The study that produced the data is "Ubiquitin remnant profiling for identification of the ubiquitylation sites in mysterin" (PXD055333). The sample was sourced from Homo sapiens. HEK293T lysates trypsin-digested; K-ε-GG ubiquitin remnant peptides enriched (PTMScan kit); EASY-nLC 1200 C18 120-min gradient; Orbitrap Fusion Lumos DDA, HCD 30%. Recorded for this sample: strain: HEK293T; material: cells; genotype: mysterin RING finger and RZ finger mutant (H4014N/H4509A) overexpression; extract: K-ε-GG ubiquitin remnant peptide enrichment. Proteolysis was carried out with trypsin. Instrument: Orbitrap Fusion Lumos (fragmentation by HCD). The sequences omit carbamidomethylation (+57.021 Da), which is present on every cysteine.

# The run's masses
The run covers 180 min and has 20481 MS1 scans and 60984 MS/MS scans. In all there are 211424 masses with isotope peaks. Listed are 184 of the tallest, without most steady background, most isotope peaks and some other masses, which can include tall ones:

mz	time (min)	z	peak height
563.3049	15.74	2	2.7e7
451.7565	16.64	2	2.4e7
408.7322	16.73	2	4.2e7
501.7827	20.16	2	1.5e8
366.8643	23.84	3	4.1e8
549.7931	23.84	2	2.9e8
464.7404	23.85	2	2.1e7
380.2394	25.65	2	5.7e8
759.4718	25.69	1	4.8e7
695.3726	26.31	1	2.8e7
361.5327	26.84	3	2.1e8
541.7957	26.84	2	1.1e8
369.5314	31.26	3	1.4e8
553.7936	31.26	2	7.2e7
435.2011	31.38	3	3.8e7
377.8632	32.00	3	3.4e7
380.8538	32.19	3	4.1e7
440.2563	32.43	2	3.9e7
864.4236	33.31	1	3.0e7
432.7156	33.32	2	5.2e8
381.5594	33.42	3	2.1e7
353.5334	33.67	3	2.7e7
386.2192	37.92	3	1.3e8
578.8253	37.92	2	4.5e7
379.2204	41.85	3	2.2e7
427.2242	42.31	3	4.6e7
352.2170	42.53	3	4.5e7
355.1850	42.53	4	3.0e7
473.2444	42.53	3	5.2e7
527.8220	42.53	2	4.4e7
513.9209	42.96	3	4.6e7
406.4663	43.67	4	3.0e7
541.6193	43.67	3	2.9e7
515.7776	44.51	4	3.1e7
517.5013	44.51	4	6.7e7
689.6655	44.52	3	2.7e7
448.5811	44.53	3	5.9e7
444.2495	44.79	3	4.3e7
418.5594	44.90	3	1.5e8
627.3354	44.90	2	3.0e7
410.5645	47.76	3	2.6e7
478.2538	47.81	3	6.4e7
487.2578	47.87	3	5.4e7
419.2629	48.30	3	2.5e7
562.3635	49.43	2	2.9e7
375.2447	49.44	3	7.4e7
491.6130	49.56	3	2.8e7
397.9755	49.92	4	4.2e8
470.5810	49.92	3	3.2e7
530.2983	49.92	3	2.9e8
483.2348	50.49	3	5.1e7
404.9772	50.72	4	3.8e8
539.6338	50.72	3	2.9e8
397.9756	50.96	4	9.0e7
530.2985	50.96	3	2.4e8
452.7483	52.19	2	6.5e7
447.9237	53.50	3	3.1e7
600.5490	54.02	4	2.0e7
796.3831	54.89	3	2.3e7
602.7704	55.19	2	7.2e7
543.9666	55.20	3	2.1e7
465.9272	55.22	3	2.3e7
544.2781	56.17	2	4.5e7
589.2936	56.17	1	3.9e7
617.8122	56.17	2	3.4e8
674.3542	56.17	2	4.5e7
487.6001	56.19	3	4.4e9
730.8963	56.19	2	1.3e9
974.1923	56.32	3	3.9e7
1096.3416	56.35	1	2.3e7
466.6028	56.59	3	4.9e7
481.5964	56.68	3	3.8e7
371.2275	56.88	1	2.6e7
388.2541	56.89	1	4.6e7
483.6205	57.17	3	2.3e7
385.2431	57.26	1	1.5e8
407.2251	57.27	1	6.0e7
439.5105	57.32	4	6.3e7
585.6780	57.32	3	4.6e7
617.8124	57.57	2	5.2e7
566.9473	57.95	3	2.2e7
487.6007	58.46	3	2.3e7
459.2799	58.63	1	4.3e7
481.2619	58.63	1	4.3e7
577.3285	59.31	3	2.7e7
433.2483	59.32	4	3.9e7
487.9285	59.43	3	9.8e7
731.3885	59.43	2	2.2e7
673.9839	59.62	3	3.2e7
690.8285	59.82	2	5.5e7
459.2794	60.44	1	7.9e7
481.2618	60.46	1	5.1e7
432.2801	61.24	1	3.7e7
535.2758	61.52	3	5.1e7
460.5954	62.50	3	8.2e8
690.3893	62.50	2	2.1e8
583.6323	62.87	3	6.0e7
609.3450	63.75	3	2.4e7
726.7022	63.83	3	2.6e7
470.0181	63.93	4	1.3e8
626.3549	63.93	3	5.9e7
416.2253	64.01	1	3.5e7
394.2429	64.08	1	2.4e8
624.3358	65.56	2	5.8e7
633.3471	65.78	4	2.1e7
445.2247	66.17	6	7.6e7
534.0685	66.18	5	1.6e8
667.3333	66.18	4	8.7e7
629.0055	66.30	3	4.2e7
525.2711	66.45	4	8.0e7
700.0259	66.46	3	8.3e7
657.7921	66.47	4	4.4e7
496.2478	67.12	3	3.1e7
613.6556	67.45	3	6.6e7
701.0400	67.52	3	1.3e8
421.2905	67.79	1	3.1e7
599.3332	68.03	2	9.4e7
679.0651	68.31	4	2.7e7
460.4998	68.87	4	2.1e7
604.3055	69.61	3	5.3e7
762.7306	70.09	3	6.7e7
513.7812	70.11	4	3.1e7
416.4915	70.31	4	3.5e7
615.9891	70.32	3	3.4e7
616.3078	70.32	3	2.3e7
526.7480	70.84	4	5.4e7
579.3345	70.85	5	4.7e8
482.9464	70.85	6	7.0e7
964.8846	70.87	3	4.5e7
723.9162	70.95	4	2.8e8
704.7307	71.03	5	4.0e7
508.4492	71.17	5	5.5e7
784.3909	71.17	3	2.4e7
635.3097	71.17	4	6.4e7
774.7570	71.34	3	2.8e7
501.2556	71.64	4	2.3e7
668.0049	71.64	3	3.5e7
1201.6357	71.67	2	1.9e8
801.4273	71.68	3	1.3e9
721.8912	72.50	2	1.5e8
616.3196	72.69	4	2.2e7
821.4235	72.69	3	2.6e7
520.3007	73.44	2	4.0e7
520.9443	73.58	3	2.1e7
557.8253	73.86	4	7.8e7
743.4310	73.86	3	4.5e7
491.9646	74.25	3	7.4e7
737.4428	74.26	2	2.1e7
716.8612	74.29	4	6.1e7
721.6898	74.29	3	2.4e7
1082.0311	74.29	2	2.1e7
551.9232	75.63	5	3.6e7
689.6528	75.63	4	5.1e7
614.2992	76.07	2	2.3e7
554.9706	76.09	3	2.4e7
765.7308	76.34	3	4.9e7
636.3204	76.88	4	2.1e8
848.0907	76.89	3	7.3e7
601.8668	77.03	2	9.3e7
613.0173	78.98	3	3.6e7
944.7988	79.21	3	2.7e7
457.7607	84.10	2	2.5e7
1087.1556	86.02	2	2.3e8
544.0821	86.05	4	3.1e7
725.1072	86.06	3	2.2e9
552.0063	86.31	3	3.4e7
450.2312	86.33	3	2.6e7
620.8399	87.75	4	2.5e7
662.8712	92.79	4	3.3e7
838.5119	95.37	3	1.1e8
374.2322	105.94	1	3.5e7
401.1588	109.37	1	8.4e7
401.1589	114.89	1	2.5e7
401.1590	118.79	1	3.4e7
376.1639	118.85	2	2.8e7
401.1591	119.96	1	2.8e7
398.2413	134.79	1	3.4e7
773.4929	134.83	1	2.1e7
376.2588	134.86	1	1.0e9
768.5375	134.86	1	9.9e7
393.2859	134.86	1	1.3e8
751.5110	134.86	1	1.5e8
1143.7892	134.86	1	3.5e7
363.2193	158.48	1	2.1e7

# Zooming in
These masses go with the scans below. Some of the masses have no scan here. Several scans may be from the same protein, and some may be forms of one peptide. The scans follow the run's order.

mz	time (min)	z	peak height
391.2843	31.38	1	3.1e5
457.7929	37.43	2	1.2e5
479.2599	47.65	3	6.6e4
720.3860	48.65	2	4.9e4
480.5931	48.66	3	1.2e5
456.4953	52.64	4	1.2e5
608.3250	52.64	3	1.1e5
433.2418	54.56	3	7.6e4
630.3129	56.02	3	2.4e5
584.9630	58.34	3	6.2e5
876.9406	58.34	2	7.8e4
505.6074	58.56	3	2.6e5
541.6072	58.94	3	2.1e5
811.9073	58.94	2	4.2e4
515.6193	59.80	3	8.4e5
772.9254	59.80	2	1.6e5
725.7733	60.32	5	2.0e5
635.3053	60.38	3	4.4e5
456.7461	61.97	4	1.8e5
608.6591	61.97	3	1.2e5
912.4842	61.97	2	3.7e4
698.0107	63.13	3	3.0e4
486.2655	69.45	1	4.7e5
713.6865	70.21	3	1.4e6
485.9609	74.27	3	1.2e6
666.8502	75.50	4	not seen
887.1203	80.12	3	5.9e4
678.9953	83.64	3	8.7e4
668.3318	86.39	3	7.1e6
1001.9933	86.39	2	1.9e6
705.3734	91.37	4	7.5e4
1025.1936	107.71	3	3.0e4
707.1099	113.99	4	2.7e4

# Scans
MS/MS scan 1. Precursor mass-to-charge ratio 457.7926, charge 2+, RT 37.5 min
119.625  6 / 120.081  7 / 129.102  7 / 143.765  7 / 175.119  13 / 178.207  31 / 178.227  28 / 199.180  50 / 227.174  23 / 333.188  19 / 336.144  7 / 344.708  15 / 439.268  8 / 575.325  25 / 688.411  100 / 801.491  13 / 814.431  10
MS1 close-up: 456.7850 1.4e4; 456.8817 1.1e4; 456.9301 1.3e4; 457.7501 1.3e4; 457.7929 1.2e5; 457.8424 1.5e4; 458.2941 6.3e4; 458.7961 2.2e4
Proposed peptide: IILK(+114.04)ASR (high, 99%)
Fragment ions: 175.119 y1, 199.180 a2, 227.174 b2, 333.188 y3, 344.708 y5^2, 575.325 y4, 688.411 y5, 801.491 y6

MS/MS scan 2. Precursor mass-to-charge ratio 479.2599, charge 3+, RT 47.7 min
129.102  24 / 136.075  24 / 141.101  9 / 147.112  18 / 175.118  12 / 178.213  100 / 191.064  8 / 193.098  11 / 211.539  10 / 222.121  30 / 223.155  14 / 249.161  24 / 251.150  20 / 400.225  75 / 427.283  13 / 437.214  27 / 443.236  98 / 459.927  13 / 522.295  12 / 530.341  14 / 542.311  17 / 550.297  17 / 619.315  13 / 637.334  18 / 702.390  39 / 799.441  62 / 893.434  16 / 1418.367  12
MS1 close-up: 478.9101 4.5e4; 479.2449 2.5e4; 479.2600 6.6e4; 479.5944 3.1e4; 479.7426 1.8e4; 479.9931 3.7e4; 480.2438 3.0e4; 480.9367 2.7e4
Proposed peptide: HIADLSPGDK(+114.04)LR (high, 99%)
Fragment ions: 175.118 y1, 223.155 a2, 251.150 b2, 400.225 y6^2, 437.214 b4, 530.341 y3, 550.297 b5, 619.315 b6-H2O, 637.334 b6, 702.390 y5, 799.441 y6

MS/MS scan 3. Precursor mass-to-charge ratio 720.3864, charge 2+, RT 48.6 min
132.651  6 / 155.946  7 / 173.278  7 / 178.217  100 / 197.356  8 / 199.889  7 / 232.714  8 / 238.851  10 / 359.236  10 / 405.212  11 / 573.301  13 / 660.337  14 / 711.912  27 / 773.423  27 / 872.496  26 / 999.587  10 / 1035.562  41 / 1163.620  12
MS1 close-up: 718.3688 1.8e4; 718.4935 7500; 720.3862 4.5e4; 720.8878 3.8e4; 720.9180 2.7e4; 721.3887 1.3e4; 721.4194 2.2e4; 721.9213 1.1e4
Proposed peptide: IYQYVINK(+114.04)ER (high, 99%)
Fragment ions: 405.212 b3, 573.301 y8-H2O^2, 660.337 y4, 773.423 y5, 872.496 y6, 1035.562 y7, 1163.620 y8

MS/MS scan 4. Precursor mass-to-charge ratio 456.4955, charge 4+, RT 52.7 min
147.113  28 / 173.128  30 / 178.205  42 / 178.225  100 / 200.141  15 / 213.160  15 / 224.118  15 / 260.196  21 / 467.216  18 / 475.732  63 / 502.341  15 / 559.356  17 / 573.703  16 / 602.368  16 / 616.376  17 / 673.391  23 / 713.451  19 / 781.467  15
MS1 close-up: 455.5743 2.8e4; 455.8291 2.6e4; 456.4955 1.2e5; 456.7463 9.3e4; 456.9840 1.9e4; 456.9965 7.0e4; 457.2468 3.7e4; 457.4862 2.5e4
Proposed peptide: CPNLTHLNLSGNK(+114.04)IK (fairly high, 90%)
Fragment ions: 147.113 y1, 260.196 y2, 467.216 b4-H2O, 475.732 b8^2, 502.341 y3, 616.376 y4, 673.391 y5

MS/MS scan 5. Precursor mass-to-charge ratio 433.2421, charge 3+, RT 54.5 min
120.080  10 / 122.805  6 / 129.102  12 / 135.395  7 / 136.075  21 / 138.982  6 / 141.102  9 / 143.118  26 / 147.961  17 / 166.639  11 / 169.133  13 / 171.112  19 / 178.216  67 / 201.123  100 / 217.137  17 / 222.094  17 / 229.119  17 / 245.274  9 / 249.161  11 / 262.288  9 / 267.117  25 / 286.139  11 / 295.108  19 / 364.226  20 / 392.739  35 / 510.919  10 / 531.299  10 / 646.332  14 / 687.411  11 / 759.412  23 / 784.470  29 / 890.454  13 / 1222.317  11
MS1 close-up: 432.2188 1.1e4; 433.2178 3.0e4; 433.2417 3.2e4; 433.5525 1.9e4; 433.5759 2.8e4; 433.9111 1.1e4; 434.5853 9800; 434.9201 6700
Proposed peptide: DLGLDPGK(+114.04)QIK (fairly high, 85%)
Fragment ions: 129.102 y1-H2O, 201.123 a2, 229.119 b2, 286.139 b3, 392.739 y6^2, 687.411 y5, 784.470 y6

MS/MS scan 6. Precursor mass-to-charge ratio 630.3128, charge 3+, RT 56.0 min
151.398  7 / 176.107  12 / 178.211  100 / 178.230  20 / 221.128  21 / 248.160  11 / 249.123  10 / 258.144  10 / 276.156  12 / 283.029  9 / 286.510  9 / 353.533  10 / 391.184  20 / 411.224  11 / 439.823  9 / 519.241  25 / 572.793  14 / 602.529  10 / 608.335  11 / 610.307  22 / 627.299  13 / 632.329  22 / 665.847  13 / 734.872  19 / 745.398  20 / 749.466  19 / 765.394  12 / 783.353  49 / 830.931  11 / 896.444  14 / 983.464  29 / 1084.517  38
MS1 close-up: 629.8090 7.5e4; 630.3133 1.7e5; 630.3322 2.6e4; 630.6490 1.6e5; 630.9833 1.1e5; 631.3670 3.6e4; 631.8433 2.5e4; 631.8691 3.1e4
Proposed peptide: FTNSK(+114.04)LTSLNEEYTK (high, 99%)
Fragment ions: 221.128 a2, 248.160 y2, 249.123 b2, 411.224 y3, 783.353 y6, 896.444 y7, 983.464 y8, 1084.517 y9

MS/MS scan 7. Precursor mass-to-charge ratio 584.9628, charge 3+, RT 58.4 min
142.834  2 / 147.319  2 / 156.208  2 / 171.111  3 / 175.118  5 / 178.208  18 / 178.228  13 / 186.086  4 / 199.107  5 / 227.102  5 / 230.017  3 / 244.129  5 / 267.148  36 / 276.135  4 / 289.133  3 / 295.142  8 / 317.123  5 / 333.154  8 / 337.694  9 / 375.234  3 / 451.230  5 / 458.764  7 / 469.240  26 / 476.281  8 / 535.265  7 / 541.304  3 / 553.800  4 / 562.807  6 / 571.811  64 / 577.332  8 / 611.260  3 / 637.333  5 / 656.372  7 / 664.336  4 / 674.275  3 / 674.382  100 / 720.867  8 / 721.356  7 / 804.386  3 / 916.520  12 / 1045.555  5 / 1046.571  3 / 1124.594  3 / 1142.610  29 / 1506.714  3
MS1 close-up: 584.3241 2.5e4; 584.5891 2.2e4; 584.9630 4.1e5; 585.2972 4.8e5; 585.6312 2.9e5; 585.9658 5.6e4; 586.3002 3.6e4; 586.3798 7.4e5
Proposed peptide: FFQGMPEK(+114.04)PTTTVR (high, 99%)
Fragment ions: 171.111 internal PT-CO, 175.118 y1, 186.086 internal QG, 199.107 internal PT, 227.102 internal PE, 267.148 a2, 276.135 internal FQ, 295.142 b2, 333.154 internal FQG, 337.694 y6^2, 375.234 y3, 451.230 internal PEK(+114.04)-H2O, 458.764 y7^2, 469.240 internal PEK(+114.04), 476.281 y4, 562.807 y9-H2O^2, 571.811 y9^2, 577.332 y5, 611.260 b5, 637.333 y10^2, 656.372 y6-H2O, 674.382 y6, 720.867 y12-H2O^2, 721.356 y12-NH3^2, 916.520 y7, 1045.555 y8, 1124.594 y9-H2O, 1142.610 y9

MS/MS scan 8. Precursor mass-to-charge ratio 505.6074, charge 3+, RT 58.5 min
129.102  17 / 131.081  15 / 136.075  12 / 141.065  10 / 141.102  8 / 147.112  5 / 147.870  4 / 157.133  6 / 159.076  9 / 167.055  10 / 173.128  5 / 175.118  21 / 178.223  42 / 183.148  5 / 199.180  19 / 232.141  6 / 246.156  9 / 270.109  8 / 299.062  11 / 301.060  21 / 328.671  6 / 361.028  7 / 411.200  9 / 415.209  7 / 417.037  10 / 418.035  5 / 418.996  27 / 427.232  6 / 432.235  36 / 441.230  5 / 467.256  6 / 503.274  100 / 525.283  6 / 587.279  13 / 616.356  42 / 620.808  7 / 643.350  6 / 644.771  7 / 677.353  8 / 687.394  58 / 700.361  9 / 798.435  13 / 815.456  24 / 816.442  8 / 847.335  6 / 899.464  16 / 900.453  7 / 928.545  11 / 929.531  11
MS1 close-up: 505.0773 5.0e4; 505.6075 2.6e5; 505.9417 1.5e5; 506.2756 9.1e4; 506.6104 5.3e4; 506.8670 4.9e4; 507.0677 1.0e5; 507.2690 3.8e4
Proposed peptide: GTEGK(+114.04)IQAIAWAR (high, 99%)
Fragment ions: 131.081 a2, 141.065 b2-H2O, 159.076 b2, 175.118 y1, 246.156 y2, 270.109 b3-H2O, 415.209 y3-NH3, 432.235 y3, 441.230 b8-H2O^2, 503.274 y4, 587.279 b5, 616.356 y5, 687.394 y6, 700.361 b6, 798.435 y7-NH3, 815.456 y7, 899.464 b8, 928.545 y8

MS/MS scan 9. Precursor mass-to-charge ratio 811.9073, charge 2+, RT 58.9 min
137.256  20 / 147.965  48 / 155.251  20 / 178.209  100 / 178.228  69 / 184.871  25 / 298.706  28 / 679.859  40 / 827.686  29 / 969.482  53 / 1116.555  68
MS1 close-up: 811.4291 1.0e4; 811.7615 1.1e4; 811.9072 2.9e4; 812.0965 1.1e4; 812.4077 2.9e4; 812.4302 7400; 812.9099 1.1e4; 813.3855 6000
Proposed peptide: YTK(+114.04)FSDSYASVIK (fairly high, 90%)
Fragment ions: 679.859 y11^2, 969.482 y9, 1116.555 y10

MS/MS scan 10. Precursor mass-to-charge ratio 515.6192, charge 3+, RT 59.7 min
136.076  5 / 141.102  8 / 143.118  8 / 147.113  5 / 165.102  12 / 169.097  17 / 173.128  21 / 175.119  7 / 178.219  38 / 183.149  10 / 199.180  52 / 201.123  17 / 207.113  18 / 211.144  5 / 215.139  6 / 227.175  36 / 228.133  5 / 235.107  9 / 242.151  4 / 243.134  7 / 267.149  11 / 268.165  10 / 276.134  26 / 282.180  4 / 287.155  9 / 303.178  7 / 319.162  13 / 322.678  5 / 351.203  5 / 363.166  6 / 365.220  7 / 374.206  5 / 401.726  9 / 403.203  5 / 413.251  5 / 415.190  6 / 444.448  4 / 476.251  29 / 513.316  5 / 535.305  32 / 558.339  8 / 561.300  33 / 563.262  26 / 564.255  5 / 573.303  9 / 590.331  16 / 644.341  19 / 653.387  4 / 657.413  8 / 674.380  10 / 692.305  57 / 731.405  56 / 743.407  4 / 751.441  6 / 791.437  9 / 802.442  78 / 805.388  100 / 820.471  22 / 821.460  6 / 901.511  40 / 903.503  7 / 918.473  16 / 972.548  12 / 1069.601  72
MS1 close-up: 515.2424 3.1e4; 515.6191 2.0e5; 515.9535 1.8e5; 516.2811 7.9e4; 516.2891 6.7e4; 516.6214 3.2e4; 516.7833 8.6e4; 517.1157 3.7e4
Proposed peptide: ISFQPAVAGIK(+114.04)GDK (high, 99%)
Fragment ions: 141.102 internal PA-CO, 147.113 y1, 169.097 internal PA, 173.128 a2, 201.123 b2, 207.113 internal SF-CO, 228.133 internal VAG, 235.107 internal SF, 242.151 internal AVA, 268.165 internal PAV, 276.134 internal FQ, 319.162 y3, 363.166 internal SFQ, 401.726 y7^2, 413.251 internal GIK(+114.04), 476.251 b4, 535.305 y10^2, 561.300 y4, 573.303 b5, 590.331 y11-H2O^2, 644.341 b6, 674.380 y5, 731.405 y6, 743.407 b7, 802.442 y7, 901.511 y8, 972.548 y9, 1069.601 y10

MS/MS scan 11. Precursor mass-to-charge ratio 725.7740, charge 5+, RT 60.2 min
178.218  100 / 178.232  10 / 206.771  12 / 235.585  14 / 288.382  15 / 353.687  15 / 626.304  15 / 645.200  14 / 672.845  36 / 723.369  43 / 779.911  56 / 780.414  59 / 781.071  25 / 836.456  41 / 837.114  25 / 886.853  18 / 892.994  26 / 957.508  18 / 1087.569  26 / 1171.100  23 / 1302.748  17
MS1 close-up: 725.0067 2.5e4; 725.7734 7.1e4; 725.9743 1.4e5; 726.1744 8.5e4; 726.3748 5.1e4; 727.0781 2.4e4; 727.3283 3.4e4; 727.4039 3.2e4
Proposed peptide: GDK(+114.04)ADKASASAPAPASATEILLTPAREEQPPQHR (very low, 30%) or GDKADK(+114.04)ASASAPAPASATEILLTPAREEQPPQHR (very low, 30%)
The fragments leave the site open.
Fragment ions under the best match: 672.845 y11^2, 723.369 y12^2, 779.911 y13^2, 780.414 y13^2 13C, 836.456 y14^2, 837.114 y23^3, 892.994 y15^2, 957.508 y16^2

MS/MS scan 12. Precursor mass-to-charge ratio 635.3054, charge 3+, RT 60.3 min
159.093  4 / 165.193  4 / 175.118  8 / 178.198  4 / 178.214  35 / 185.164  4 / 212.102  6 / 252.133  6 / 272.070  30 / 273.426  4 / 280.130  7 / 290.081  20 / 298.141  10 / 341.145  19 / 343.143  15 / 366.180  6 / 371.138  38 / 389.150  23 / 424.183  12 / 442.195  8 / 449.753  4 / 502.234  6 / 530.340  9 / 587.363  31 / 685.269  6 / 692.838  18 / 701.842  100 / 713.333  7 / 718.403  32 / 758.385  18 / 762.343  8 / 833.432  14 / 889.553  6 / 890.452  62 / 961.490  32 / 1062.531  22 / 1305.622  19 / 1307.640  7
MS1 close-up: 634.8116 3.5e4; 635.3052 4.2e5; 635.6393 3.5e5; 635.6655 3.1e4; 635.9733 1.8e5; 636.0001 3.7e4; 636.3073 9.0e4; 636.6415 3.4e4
Proposed peptide: ECVLPGGETAGDMGK(+114.04)LR (high, 99%)
Fragment ions: 175.118 y1, 212.102 internal PGG, 272.070 b2-H2O, 290.081 b2, 341.145 internal PGGE, 371.138 b3-H2O, 389.150 b3, 442.195 internal PGGET, 502.234 b4, 530.340 y3, 587.363 y4, 692.838 y13-H2O^2, 701.842 y13^2, 713.333 b7, 718.403 y5, 758.385 y14^2, 833.432 y6, 890.452 y7, 961.490 y8, 1062.531 y9, 1305.622 y12

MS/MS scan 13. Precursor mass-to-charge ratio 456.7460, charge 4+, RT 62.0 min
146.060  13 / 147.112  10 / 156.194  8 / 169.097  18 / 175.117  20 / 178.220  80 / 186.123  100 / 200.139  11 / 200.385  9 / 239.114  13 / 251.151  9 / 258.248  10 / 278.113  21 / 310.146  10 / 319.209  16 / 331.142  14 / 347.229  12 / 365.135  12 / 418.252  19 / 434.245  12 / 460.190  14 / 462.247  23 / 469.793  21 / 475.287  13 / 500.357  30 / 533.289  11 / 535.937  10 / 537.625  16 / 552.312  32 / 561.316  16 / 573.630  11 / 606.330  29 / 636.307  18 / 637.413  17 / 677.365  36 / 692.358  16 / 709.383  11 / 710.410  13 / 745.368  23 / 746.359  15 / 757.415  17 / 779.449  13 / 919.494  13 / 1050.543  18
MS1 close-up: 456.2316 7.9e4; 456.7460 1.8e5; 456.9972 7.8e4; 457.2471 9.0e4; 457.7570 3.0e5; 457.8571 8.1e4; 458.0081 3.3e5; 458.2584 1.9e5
Proposed peptide: NVPNLHVMK(+114.04)AMQSLK (high, 99%)
Fragment ions: 147.112 y1, 186.123 a2, 331.142 internal AMQ, 347.229 y3, 462.247 internal PNLH, 475.287 y4, 537.625 y13^3, 561.316 internal PNLHV, 606.330 y5, 677.365 y6, 692.358 internal PNLHVM, 919.494 y7, 1050.543 y8

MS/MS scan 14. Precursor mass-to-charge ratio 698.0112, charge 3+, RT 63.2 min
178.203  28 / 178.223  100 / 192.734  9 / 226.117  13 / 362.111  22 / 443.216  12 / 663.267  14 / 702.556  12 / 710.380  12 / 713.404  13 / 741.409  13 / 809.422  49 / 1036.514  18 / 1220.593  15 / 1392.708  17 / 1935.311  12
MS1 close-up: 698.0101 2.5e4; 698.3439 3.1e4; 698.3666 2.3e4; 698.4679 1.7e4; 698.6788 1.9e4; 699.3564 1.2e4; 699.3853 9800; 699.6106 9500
Proposed peptide: SNCIPQATALSK(+114.04)LCAESK (low, 45%) or SNCIPQATALSKLCAESK(+114.04) (very low, 15%)
The fragments leave the site open.
Fragment ions under the best match: 362.111 b3, 809.422 y14^2, 1036.514 y8, 1392.708 y12

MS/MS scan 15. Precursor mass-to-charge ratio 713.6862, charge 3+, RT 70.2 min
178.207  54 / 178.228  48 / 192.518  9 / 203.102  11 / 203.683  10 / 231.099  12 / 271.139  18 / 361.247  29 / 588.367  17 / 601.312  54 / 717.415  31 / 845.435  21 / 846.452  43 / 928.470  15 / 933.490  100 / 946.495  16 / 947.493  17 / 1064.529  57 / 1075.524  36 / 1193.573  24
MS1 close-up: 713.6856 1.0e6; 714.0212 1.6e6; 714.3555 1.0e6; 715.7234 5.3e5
Proposed peptide: VK(+114.04)QMPFTEMSEENITIK (high, 99%)
Fragment ions: 203.102 internal TE-CO, 231.099 internal TE, 361.247 y3, 588.367 y5, 601.312 b4, 717.415 y6, 845.435 b6, 846.452 y7, 928.470 b7-H2O, 933.490 y8, 1064.529 y9, 1075.524 b8, 1193.573 y10

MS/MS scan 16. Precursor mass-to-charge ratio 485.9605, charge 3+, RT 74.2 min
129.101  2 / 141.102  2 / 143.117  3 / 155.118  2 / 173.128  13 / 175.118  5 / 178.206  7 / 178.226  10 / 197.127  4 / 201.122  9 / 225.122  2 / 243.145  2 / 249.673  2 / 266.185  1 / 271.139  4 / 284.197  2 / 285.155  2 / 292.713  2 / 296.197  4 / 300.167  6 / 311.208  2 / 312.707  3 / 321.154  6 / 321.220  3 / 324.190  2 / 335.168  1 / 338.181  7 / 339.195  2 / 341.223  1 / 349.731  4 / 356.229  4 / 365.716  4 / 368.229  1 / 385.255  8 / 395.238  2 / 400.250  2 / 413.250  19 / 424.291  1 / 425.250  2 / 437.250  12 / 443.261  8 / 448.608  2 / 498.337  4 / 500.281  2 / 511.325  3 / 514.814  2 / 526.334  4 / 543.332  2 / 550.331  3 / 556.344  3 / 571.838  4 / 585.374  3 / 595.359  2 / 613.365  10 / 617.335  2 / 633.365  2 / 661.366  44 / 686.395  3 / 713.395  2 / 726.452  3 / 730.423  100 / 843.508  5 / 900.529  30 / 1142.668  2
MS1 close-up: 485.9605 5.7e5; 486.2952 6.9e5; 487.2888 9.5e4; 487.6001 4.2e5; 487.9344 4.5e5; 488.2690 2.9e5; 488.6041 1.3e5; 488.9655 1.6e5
Proposed peptide: KLKNELLEAK(+114.04)R (fairly high, 90%)
Fragment ions: 175.118 y1, 300.167 y4-H2O^2, 356.229 internal LKN, 365.716 y5^2, 413.250 y6-H2O^2, 443.261 y10^3, 585.374 a5, 595.359 b5-H2O, 613.365 b5, 617.335 y4, 713.395 y5-NH3, 726.452 b6, 730.423 y5, 843.508 y6

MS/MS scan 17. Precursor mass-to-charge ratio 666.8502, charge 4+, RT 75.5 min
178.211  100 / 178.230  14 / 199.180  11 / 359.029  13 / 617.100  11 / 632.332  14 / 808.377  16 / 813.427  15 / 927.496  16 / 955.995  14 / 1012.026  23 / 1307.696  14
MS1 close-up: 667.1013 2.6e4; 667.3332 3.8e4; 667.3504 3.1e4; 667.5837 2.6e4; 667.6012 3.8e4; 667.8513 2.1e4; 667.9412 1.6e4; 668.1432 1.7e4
Proposed peptide: VSGGLEVLAEK(+114.04)CPNLTHLNLSGNK (low, 60%)
Fragment ions: 632.332 y6, 1012.026 y17^2, 1307.696 y12

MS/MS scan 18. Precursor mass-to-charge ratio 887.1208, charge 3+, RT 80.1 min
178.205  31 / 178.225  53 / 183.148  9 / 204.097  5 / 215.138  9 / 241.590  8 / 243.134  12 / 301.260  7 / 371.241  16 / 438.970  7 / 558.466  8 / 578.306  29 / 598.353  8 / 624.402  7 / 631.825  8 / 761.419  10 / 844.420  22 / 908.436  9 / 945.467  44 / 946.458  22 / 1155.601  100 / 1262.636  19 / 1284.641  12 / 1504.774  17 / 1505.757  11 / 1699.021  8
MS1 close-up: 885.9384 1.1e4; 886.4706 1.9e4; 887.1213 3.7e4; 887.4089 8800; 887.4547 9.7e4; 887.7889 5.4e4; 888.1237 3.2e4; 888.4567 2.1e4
Proposed peptide: LEIK(+114.04)YIDSADLEPITSQEEPVR (fairly high, 90%)
Fragment ions: 215.138 a2, 243.134 b2, 371.241 y3, 578.306 y10^2, 598.353 b4, 631.825 b10^2, 761.419 b5, 844.420 y7, 945.467 y8, 1155.601 y10, 1262.636 b10, 1284.641 y11, 1504.774 b12

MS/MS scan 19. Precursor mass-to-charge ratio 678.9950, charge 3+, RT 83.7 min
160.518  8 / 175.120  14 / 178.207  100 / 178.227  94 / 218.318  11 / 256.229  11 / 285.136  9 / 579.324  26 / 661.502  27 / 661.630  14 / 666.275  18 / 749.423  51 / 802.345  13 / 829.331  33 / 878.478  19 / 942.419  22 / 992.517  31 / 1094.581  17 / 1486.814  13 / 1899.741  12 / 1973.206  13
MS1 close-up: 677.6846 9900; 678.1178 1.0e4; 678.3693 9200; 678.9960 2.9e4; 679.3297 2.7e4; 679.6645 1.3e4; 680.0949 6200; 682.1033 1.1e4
Proposed peptide: HFYW(+31.99)YLTNEGIQYLR (fairly high, 90%)
Fragment ions: 175.120 y1, 285.136 b2, 579.324 y4, 666.275 b4, 749.423 y6, 829.331 b5, 878.478 y7, 942.419 b6, 992.517 y8

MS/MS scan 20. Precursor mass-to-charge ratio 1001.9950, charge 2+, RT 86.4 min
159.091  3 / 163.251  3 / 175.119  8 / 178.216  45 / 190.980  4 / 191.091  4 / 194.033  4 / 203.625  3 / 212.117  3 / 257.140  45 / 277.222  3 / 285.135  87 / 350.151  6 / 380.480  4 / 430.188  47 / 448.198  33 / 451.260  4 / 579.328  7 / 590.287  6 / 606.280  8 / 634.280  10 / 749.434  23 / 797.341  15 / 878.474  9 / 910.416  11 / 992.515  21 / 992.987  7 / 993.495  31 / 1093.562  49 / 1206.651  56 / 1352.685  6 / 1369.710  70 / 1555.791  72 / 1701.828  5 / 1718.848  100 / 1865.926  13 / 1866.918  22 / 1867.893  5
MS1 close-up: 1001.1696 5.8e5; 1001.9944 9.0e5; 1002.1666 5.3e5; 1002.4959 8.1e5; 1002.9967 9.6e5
Relative to scan 19, the neutral mass is about 31.99 Da lighter. The peaks in common include scan 19's b2, y1, y4, y6, y7 and y8. Moved by the same mass: scan 19's b4 to 634.280, b5 to 797.341, b6 to 910.416.
Proposed peptide: HFYWYLTNEGIQYLR (high, 99%)
Fragment ions: 159.091 immonium W, 175.119 y1, 257.140 a2, 285.135 b2, 350.151 internal YW, 430.188 b3-H2O, 448.198 b3, 579.328 y4, 606.280 a4, 634.280 b4, 749.434 y6, 797.341 b5, 878.474 y7, 910.416 b6, 992.515 y8, 992.987 precursor-H2O^2, 1093.562 y9, 1206.651 y10, 1352.685 y11-NH3, 1369.710 y11, 1555.791 y12, 1701.828 y13-NH3, 1718.848 y13, 1865.926 y14, 1866.918 y14 13C

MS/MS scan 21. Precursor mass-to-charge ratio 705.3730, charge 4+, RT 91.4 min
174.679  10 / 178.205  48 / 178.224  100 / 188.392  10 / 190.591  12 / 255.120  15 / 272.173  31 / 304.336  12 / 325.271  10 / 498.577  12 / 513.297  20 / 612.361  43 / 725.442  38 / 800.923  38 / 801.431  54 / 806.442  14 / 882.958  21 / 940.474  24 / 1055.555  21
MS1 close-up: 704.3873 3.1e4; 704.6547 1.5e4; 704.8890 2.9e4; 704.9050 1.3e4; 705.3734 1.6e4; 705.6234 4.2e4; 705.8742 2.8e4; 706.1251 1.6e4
Proposed peptide: RWVAVLSQDYPTLAFHASLTNPFGK (low, 60%)
Fragment ions: 513.297 b4, 612.361 b5, 725.442 b6, 800.923 b14^2, 801.431 b14^2 13C, 1055.555 b9

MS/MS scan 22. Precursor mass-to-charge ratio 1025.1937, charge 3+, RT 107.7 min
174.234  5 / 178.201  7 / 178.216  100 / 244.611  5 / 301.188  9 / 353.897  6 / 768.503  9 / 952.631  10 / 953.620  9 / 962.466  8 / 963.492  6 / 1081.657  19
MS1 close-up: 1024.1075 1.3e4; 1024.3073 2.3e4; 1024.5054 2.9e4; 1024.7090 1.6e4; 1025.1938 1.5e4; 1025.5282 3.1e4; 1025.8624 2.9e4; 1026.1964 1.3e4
Proposed peptide: K(+114.04)LGLCEFPDNDQFSNLEALLIQIGPK (low, 60%)
Fragment ions: 301.188 y3, 768.503 y7, 952.631 y9, 962.466 b7, 1081.657 y10

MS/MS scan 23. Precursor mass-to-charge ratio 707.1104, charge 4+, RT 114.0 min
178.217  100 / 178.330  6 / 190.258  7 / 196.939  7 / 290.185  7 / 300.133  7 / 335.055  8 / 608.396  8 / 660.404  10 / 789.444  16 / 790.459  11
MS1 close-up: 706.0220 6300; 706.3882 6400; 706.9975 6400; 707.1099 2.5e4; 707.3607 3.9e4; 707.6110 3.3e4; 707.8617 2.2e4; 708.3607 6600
Proposed peptide: VGAGDSQLK(+114.04)GVSTFMAEMLETASILR (low, 60%)
Fragment ions: 660.404 y6, 789.444 y7

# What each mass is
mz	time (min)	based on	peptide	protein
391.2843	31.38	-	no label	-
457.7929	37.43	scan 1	IILK(+114.04)ASR	MSH2
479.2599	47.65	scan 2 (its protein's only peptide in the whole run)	HIADLSPGDK(+114.04)LR	NCKIPSD (rests on one peptide)
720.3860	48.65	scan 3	IYQYVINK(+114.04)ER	CTPS1
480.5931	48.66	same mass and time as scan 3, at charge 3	IYQYVINK(+114.04)ER	CTPS1
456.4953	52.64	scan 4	CPNLTHLNLSGNK(+114.04)IK	ANP32A
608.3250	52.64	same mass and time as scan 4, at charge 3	CPNLTHLNLSGNK(+114.04)IK	ANP32A
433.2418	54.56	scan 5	DLGLDPGK(+114.04)QIK	MSH2
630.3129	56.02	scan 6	FTNSK(+114.04)LTSLNEEYTK	MSH2
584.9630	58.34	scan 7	FFQGMPEK(+114.04)PTTTVR	MSH2
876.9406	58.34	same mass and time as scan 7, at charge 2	FFQGMPEK(+114.04)PTTTVR	MSH2
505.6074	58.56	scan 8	GTEGK(+114.04)IQAIAWAR	CTPS1
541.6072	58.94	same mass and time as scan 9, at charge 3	YTK(+114.04)FSDSYASVIK	CTPS1
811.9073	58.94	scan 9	YTK(+114.04)FSDSYASVIK	CTPS1
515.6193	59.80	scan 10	ISFQPAVAGIK(+114.04)GDK	ITM2C
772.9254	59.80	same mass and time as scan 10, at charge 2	ISFQPAVAGIK(+114.04)GDK	ITM2C
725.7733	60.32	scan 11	GDK(+114.04)ADKASASAPAPASATEILLTPAREEQPPQHR (only a guess)	ITM2C, if the peptide is right
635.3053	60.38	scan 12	ECVLPGGETAGDMGK(+114.04)LR	MSH2
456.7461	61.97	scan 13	NVPNLHVMK(+114.04)AMQSLK	RPS10 (or a close relative)
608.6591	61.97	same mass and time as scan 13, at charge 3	NVPNLHVMK(+114.04)AMQSLK	RPS10 (or a close relative)
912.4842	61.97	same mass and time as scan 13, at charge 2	NVPNLHVMK(+114.04)AMQSLK	RPS10 (or a close relative)
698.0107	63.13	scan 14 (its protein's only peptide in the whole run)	SNCIPQATALSK(+114.04)LCAESK (only a guess)	RLF, if the peptide is right (rests on one peptide)
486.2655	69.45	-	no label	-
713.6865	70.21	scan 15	VK(+114.04)QMPFTEMSEENITIK	MSH2
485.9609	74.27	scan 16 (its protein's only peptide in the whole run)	KLKNELLEAK(+114.04)R	SYTL5 (rests on one peptide)
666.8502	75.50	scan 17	VSGGLEVLAEK(+114.04)CPNLTHLNLSGNK (uncertain)	ANP32A, if the peptide is right
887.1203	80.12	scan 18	LEIK(+114.04)YIDSADLEPITSQEEPVR	CTPS1
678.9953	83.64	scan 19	HFYW(+31.99)YLTNEGIQYLR	RPS10
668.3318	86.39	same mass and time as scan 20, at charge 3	HFYWYLTNEGIQYLR	RPS10
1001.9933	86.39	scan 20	HFYWYLTNEGIQYLR	RPS10
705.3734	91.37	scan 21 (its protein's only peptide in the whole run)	RWVAVLSQDYPTLAFHASLTNPFGK (uncertain)	GNL2, if the peptide is right (rests on one peptide)
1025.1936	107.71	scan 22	K(+114.04)LGLCEFPDNDQFSNLEALLIQIGPK (uncertain)	MSH2, if the peptide is right
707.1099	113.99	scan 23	VGAGDSQLK(+114.04)GVSTFMAEMLETASILR (uncertain)	MSH2, if the peptide is right

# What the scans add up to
- Scans 1, 5, 6, 7, 12 and 15: 6 peptides of DNA mismatch repair protein Msh2 (MSH2, P43246). These scans cover residues 22-35, 198-214, 502-512, 551-565, 632-638 and 891-907 of its 934 residues. Scans 22 and 23 may belong here too.
- Scans 3, 8, 9 and 18: 4 peptides of CTP synthase 1 (CTPS1, P17812). These scans cover residues 93-102, 307-319, 332-353 and 377-389 of its 591 residues.
- Scans 13, 19 and 20: 2 peptides of Small ribosomal subunit protein eS10 (RPS10, P46783). These scans cover residues 39-53 and 66-80 of its 165 residues. 1 of the peptides could also come from a close relative.